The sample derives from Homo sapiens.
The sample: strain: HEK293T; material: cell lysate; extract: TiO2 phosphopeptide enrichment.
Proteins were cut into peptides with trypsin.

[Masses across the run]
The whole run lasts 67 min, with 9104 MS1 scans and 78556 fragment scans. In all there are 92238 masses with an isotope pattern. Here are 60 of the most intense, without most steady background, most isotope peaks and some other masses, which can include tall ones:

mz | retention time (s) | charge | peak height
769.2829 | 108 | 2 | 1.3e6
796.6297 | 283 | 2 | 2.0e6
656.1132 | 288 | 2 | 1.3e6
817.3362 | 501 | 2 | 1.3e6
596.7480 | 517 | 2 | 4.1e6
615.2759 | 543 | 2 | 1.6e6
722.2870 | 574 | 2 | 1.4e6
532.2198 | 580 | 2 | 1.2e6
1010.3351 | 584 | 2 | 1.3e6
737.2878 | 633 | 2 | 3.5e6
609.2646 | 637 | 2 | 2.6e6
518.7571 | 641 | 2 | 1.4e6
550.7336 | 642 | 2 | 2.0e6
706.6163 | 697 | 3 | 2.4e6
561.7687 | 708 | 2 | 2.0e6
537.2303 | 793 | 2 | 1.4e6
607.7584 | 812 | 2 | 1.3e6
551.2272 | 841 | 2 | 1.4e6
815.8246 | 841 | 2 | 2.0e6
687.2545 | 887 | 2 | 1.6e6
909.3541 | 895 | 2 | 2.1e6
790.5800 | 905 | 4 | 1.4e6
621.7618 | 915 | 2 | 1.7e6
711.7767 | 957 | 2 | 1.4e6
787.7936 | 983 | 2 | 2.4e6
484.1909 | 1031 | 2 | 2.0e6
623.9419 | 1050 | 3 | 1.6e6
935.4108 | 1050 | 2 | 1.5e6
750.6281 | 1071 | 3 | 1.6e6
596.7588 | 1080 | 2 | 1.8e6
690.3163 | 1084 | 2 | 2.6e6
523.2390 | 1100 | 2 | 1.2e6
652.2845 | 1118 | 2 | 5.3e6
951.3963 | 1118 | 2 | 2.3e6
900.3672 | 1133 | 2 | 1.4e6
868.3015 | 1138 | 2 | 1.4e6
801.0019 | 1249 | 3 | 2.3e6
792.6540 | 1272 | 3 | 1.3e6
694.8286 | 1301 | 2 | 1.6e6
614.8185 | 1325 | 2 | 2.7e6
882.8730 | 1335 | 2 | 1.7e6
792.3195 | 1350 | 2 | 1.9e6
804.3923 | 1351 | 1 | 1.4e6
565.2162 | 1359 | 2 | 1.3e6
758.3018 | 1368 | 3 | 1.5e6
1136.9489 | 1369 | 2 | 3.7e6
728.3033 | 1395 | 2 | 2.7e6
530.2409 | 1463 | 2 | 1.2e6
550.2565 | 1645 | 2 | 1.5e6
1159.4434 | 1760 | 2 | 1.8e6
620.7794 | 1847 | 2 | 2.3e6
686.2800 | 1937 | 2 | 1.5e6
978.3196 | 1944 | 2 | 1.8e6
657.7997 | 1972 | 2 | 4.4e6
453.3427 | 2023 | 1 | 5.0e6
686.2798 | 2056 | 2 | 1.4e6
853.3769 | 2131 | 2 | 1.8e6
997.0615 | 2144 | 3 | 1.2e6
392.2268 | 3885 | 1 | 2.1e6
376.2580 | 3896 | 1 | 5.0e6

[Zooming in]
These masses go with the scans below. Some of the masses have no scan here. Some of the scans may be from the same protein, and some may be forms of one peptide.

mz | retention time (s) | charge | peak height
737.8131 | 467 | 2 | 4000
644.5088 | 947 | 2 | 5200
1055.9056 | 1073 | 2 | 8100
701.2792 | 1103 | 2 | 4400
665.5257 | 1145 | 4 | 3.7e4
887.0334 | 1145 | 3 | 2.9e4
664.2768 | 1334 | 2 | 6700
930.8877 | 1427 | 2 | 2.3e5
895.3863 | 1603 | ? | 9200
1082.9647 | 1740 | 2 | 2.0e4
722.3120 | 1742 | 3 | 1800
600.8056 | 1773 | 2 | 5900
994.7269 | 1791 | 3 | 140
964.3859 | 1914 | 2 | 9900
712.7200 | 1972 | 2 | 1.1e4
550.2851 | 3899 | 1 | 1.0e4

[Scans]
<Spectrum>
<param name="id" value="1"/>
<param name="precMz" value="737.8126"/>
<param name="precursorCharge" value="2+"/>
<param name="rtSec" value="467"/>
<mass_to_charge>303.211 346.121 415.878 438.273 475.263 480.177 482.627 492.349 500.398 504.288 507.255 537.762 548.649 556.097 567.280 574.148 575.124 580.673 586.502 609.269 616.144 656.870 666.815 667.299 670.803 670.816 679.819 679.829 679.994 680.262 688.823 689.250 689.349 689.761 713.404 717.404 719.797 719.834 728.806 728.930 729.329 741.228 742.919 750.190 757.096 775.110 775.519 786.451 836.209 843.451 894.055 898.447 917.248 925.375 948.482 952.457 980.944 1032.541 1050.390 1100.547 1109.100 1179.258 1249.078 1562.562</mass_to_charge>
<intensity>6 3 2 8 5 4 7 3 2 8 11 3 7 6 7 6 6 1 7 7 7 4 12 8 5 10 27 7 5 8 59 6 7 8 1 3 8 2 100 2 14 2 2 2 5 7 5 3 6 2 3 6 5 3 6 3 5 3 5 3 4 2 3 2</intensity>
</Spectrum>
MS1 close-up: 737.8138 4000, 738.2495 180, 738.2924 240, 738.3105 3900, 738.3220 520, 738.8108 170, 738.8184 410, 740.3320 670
Best hit: EEST[Phospho]SSGNVSNRK
Est. probability: 60%
Alternatives: EES[Phospho]TSSGNVSNRK (confidence 25%); another sequence or form (confidence 15%)
Same sequence; the site is what is uncertain.
Peak labels (best match): 303.211 y2 | 346.121 b3 | 504.288 y4 | 688.823 parent-H3PO4++ | 717.404 y6 | 728.806 parent-H2O++ | 843.451 y8-H2O | 948.482 y9

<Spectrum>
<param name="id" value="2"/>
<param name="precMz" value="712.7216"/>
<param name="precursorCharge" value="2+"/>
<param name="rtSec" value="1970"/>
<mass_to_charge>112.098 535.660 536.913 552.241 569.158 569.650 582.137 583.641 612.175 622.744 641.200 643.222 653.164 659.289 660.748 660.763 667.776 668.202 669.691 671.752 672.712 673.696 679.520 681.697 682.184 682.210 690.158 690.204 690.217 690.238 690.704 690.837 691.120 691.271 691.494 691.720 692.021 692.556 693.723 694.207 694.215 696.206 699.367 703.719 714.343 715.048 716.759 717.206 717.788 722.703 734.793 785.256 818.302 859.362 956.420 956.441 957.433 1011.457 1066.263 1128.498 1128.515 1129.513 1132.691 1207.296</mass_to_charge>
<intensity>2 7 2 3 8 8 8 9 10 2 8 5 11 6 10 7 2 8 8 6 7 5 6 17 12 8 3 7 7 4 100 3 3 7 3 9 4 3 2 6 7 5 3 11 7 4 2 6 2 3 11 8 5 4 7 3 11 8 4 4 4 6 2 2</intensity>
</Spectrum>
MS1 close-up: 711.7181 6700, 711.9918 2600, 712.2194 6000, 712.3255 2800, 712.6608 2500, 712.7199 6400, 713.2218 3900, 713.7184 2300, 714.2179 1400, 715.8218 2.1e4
Best hit: DNS[Phospho]T[Phospho]MGYMM[Oxidation]AK
Est. probability: 35%
Alternatives: DNS[Phospho]T[Phospho]MGYM[Oxidation]MAK (confidence 25%); another sequence or form (confidence 40%)
Same sequence; the site is what is uncertain.
Peak labels (best match): 659.289 y5 | 691.120 b5-H2O | 703.719 parent-H2O++ | 1207.296 b9

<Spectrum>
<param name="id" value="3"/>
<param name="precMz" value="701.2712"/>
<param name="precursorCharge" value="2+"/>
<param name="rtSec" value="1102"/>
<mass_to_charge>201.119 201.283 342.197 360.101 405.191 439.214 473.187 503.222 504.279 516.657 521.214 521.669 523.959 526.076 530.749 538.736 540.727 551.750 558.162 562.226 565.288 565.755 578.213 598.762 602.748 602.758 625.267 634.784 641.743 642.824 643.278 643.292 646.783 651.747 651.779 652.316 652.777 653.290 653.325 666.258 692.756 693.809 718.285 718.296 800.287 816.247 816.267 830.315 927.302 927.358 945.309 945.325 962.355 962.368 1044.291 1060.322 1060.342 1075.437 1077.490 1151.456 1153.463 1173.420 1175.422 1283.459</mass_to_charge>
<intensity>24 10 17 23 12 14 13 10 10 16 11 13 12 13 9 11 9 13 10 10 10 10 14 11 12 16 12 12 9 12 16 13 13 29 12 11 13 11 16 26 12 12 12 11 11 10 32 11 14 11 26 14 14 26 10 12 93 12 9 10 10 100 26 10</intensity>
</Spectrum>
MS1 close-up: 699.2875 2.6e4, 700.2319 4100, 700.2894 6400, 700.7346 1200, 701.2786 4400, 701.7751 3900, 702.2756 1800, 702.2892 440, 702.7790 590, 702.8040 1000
Best hit: EVLDEDT[Phospho]DEEK
Est. probability: 99%
Alternatives: none
Peak labels: 201.119 a2 | 342.197 b3 | 360.101 internal DED | 405.191 y3 | 439.214 b4-H2O | 473.187 internal LDED | 521.669 y8-H2O++ | 578.213 y9-H2O++ | 692.756 parent-NH3++ | 718.285 y6-H3PO4 | 816.267 y6 | 927.302 y7-H2O | 945.309 y7 | 962.355 y8-H3PO4 | 1060.342 y8 | 1075.437 y9-H3PO4 | 1173.420 y9

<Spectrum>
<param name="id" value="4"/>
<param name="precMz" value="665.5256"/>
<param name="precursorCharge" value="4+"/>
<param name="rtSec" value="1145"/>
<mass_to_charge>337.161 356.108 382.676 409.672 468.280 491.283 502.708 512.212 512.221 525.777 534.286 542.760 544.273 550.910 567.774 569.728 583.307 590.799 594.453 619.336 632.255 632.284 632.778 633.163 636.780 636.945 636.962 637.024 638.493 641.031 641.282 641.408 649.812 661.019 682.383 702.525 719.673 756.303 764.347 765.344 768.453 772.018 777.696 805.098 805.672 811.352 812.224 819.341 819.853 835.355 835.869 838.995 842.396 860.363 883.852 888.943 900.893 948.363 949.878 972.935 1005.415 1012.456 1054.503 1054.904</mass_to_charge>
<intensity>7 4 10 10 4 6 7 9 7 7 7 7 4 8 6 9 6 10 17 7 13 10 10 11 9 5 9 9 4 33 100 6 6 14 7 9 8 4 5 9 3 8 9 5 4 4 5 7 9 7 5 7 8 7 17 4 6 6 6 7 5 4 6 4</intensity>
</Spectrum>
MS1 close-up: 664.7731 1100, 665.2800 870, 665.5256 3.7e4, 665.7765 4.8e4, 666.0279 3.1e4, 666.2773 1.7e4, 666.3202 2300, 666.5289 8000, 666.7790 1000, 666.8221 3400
Best hit: DDEEKPKIEDVGS[Phospho]DEEDDSGKDK
Est. probability: 90%
Alternatives: none
Peak labels: 382.676 y7++ | 468.280 internal PKIE | 502.708 y9-H2O++ | 534.286 y5 | 542.760 b9++ | 583.307 internal PKIED | 632.255 y12-H3PO4++ | 632.284 y6-NH3 | 641.031 parent-H3PO4++++ | 649.812 b11++ | 661.019 parent-H2O++++ | 682.383 internal PKIEDV | 764.347 y7 | 819.341 b14++ | 842.396 b7 | 860.363 y16-H3PO4++ | 883.852 b15++ | 948.363 b16++ | 972.935 y18-H3PO4++ | 1005.415 y9-NH3 | 1054.904 b18-NH3++

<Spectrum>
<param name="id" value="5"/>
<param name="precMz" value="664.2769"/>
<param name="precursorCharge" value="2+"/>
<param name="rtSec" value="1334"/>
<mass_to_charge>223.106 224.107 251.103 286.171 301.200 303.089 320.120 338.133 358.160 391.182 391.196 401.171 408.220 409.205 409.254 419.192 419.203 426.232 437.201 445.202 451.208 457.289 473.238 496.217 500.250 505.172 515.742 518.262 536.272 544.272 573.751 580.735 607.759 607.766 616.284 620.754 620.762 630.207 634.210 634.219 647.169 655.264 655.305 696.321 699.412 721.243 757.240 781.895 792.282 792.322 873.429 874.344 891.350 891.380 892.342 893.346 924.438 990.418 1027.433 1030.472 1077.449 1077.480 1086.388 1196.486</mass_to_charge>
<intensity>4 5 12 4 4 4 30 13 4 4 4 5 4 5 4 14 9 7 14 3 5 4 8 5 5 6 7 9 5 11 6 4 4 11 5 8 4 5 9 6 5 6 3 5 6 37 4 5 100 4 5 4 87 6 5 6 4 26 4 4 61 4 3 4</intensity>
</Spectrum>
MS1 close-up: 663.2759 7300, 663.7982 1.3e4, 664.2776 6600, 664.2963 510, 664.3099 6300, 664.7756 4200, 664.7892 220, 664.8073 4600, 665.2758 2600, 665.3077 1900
Best hit: SYSVVASEY[Phospho]DK
Est. probability: 99%
Alternatives: none
Peak labels: 223.106 a2 | 251.103 b2 | 320.120 b3-H2O | 338.133 b3 | 419.192 b4-H2O | 437.201 b4 | 505.172 y3 | 518.262 b5-H2O | 536.272 b5 | 620.762 y10++ | 634.210 y4 | 655.264 parent-H2O++ | 721.243 y5 | 792.282 y6 | 891.350 y7 | 990.418 y8 | 1077.449 y9

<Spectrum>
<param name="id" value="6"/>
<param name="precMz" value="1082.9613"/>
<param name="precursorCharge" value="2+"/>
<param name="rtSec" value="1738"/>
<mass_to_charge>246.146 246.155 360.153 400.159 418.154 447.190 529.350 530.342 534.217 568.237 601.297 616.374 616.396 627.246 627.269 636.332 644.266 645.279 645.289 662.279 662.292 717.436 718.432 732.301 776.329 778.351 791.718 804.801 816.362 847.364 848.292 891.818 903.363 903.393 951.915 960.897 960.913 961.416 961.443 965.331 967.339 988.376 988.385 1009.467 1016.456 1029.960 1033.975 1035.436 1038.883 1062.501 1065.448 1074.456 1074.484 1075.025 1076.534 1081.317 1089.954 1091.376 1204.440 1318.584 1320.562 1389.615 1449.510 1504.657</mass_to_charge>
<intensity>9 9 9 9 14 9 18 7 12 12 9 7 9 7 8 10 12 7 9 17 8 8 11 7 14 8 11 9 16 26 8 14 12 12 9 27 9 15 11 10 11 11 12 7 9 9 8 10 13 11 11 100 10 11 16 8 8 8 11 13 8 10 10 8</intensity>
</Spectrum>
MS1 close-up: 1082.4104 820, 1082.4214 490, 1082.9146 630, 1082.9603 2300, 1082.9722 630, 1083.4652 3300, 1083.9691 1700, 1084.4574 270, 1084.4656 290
Best hit: IMDSSQNAY[Phospho]NEDTSALVAR
Est. probability: 99%
Alternatives: none
Peak labels: 246.155 y2 | 360.153 b3 | 447.190 b4 | 529.350 y5 | 534.217 b5 | 616.374 y6 | 644.266 b6-H2O | 662.279 b6 | 717.436 y7 | 776.329 b7 | 816.362 y14++ | 847.364 b8 | 903.393 y16++ | 951.915 y17-H2O++ | 960.897 y17++ | 1033.975 parent-H3PO4++ | 1074.456 parent-NH3++ | 1204.440 b10 | 1318.584 y11 | 1389.615 y12

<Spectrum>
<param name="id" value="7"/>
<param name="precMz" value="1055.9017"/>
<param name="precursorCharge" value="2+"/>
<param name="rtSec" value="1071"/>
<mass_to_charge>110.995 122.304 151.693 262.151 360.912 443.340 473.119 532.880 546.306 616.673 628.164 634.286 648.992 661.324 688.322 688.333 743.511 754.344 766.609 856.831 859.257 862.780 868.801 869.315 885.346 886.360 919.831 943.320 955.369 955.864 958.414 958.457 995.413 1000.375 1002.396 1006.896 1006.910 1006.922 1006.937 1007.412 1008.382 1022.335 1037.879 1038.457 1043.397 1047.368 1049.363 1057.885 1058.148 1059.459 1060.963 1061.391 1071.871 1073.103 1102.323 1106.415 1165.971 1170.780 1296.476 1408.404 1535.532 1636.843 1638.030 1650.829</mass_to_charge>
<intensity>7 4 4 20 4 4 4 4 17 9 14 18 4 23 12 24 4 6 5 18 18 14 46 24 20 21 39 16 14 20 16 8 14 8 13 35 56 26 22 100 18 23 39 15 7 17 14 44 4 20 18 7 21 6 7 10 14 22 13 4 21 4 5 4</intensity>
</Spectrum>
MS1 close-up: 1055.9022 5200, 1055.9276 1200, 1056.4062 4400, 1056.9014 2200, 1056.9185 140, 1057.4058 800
Best hit: S[Phospho]VSTPSEAGSQDS[Phospho]GDGAVGSR
Est. probability: 55%
Alternatives: SVSTPS[Phospho]EAGSQDS[Phospho]GDGAVGSR (confidence 10%); SVSTPSEAGS[Phospho]QDS[Phospho]GDGAVGSR (confidence 10%); SVST[Phospho]PSEAGSQDS[Phospho]GDGAVGSR (confidence 10%); another sequence or form (confidence 15%)
Same sequence; the site is what is uncertain.
Peak labels (best match): 262.151 y2 | 546.306 y6 | 661.324 y7 | 885.346 y9 | 1000.375 y10 | 1006.910 parent-H3PO4++ | 1007.412 parent-H3PO4++ M+1

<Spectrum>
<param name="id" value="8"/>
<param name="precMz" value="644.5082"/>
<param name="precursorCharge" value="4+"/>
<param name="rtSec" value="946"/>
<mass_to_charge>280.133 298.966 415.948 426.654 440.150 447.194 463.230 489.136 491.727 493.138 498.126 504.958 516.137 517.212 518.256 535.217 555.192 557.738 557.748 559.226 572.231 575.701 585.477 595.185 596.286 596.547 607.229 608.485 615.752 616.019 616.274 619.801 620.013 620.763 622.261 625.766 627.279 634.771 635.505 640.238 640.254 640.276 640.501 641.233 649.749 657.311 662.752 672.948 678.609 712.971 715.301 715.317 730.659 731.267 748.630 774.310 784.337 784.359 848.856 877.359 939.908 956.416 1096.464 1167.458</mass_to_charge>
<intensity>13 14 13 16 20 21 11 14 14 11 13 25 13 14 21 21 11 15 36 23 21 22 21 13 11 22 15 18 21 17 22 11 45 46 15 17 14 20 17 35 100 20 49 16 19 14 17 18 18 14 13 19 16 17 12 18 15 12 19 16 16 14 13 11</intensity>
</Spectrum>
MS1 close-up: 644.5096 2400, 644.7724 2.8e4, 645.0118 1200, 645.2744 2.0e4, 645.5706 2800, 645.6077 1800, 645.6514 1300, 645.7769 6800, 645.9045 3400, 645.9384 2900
Best hit: RDS[Phospho]SSHEETGASHTLY[Phospho]GHGVC[Carbamidomethyl]K
Est. probability: 40%
Alternatives: RDSSS[Phospho]HEETGASHTLY[Phospho]GHGVC[Carbamidomethyl]K (confidence 25%); RDSS[Phospho]SHEETGASHTLY[Phospho]GHGVC[Carbamidomethyl]K (confidence 20%)
Same sequence; the site is what is uncertain.
Peak labels (best match): 440.150 b7++ | 463.230 y4 | 555.192 b9++ | 557.738 y9++ | 559.226 b15+++ | 595.185 b5-H2O | 620.013 parent-H3PO4++++ | 640.238 b16+++ | 640.254 parent-NH3++++ | 640.276 y6-NH3 | 640.501 parent-NH3++++ M+1 | 657.311 y6 | 731.267 b13++ | 784.337 y14++ | 848.856 y15++ | 1096.464 y9-H2O

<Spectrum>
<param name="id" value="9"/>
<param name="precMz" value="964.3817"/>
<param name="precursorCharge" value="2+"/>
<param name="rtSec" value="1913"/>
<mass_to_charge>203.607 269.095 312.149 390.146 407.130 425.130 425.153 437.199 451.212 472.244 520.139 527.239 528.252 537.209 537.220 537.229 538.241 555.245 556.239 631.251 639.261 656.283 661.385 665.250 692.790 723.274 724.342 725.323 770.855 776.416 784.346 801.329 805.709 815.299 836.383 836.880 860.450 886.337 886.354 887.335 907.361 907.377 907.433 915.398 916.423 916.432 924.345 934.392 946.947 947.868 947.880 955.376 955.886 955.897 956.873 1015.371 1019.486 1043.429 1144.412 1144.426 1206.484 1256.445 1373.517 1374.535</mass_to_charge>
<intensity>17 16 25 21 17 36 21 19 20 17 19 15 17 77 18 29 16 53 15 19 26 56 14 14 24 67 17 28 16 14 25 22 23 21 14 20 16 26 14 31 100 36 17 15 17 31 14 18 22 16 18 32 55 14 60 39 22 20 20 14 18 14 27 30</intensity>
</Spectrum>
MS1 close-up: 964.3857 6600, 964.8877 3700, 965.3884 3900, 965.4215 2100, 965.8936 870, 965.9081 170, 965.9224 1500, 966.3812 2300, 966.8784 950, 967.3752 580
Best hit: NPDDITQEEYGEFY[Phospho]K
Est. probability: 99%
Alternatives: none
Peak labels: 390.146 y2 | 425.130 b4-NH3 | 537.209 y3 | 537.229 b5-H2O | 555.245 b5 | 639.261 b6-NH3 | 656.283 b6 | 723.274 y5 | 784.346 b7 | 801.329 y12++ | 886.337 y6 | 907.361 y14++ | 915.398 parent-H3PO4++ | 955.376 parent-H2O++ | 955.886 parent-NH3++ | 1015.371 y7 | 1144.426 y8 | 1373.517 y10 | 1374.535 b12-NH3

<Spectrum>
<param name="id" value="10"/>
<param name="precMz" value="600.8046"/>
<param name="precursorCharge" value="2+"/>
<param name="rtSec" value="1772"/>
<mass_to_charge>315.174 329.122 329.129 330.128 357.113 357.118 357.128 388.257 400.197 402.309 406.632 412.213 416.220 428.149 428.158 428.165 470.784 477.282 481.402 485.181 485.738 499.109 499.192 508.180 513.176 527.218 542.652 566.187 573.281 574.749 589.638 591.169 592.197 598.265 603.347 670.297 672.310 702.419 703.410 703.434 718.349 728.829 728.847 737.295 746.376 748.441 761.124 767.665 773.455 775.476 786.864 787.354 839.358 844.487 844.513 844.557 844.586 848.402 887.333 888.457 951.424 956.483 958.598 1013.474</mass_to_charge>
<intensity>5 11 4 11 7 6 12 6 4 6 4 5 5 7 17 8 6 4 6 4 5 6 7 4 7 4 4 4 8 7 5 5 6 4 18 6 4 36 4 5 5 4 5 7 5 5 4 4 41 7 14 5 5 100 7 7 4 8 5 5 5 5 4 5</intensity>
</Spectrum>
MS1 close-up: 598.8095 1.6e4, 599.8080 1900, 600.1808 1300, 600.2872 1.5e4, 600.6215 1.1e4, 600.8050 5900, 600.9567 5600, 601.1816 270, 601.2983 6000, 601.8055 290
Best hit: Y[Phospho]LAAVNTGAIK
Est. probability: 99%
Alternatives: none
Peak labels: 329.129 a2 | 357.118 b2 | 388.257 y4 | 428.158 b3 | 470.784 y10-NH3++ | 499.192 b4 | 598.265 b5 | 603.347 y6 | 702.419 y7 | 773.455 y8 | 844.487 y9

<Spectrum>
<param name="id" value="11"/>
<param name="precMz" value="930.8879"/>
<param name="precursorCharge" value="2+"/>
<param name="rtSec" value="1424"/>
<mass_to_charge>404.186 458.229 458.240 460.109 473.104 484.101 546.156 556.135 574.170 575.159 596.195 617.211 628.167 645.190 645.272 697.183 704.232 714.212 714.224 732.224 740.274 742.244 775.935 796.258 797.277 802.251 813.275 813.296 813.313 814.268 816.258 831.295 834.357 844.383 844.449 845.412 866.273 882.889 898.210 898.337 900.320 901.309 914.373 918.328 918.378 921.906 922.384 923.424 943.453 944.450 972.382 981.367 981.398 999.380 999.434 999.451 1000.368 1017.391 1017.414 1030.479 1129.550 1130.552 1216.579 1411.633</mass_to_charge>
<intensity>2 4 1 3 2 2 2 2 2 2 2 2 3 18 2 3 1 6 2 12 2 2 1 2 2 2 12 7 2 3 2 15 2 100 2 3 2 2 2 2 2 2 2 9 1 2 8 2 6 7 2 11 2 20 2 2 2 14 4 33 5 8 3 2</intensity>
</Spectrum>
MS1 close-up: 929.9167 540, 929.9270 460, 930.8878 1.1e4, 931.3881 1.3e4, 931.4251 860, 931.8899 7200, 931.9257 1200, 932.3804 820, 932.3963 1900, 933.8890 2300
Best hit: TDY[Phospho]NASVSVPDSSGPER
Est. probability: 90%
Alternatives: none
Peak labels: 458.240 y4 | 460.109 b3 | 473.104 internal DY[Phospho]N | 556.135 b4-H2O | 628.167 b5-NH3 | 645.190 b5 | 704.232 a6 | 714.212 b6-H2O | 732.224 b6 | 813.275 b7-H2O | 814.268 b7-NH3 | 831.295 b7 | 844.383 y8 | 900.320 b8-H2O | 901.309 b8-NH3 | 918.328 b8 | 922.384 parent-NH3++ | 943.453 y9 | 999.380 b9-H2O | 1000.368 b9-NH3 | 1017.391 b9 | 1030.479 y10 | 1129.550 y11 | 1216.579 y12

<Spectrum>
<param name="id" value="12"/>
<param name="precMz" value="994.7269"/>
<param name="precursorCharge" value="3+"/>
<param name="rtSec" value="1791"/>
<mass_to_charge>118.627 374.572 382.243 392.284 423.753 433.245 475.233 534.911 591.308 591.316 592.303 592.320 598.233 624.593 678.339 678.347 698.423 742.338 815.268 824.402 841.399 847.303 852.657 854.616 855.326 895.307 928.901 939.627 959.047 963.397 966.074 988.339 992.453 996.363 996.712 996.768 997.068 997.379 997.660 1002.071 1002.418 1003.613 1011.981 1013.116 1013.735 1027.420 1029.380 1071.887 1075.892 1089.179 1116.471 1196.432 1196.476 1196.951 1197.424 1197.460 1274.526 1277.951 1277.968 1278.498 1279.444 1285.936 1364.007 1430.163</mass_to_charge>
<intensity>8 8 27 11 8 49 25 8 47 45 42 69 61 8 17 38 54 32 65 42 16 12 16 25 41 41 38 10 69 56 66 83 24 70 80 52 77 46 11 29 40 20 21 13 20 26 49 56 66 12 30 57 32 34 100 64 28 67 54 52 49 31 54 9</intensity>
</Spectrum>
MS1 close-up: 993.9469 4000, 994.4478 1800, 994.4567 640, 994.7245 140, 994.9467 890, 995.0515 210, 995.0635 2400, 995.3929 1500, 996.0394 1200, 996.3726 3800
Best hit: SAVAVYSY[Phospho]SC[Carbamidomethyl]EGPEEESEDDSHLEGR
Est. probability: 25%
Alternatives: SAVAVYSYSC[Carbamidomethyl]EGPEEES[Phospho]EDDSHLEGR (confidence 15%); SAVAVYSYSC[Carbamidomethyl]EGPEEESEDDS[Phospho]HLEGR (confidence 15%); another sequence or form (confidence 45%)
Same sequence; the site is what is uncertain.
Peak labels (best match): 591.316 b6 | 678.347 b7 | 1196.432 y20++ | 1277.968 y21++

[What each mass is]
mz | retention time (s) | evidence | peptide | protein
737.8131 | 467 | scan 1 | EEST[Phospho]SSGNVSNRK (site uncertain) | TCEA1
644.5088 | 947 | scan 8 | RDS[Phospho]SSHEETGASHTLY[Phospho]GHGVC[Carbamidomethyl]K (site uncertain) | FOXP2
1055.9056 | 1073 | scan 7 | S[Phospho]VSTPSEAGSQDS[Phospho]GDGAVGSR (site uncertain) | DYNC1I2
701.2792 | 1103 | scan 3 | EVLDEDT[Phospho]DEEK | RABGAP1
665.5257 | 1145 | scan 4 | DDEEKPKIEDVGS[Phospho]DEEDDSGKDK | HSP90AB1 (or a close relative)
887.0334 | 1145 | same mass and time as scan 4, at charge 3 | DDEEKPKIEDVGS[Phospho]DEEDDSGKDK | HSP90AB1 (or a close relative)
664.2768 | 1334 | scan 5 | SYSVVASEY[Phospho]DK | MYCBP2
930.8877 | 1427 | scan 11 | TDY[Phospho]NASVSVPDSSGPER | HNRNPK
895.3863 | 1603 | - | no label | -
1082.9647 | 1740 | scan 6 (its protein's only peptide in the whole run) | IMDSSQNAY[Phospho]NEDTSALVAR | GINS3 (rests on one peptide)
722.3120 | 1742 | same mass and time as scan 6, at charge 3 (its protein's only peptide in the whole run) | IMDSSQNAY[Phospho]NEDTSALVAR | GINS3 (rests on one peptide)
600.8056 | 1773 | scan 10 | Y[Phospho]LAAVNTGAIK | BOD1L1
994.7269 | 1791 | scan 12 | SAVAVYSY[Phospho]SC[Carbamidomethyl]EGPEEESEDDSHLEGR (only a guess) | FTO, if the peptide is right
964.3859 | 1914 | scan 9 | NPDDITQEEYGEFY[Phospho]K | HSP90AB1
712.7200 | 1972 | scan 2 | DNS[Phospho]T[Phospho]MGYMM[Oxidation]AK (only a guess) | HSP90AB1 (or a close relative), if the peptide is right
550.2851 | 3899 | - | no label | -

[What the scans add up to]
- Scans 4 and 9: 2 peptides of Heat shock protein HSP 90-beta (HSP90AB1, P08238). These scans cover residues 243-265 and 292-306 of its 724 residues. 1 of the peptides could also come from a close relative. Scan 2 may belong here too.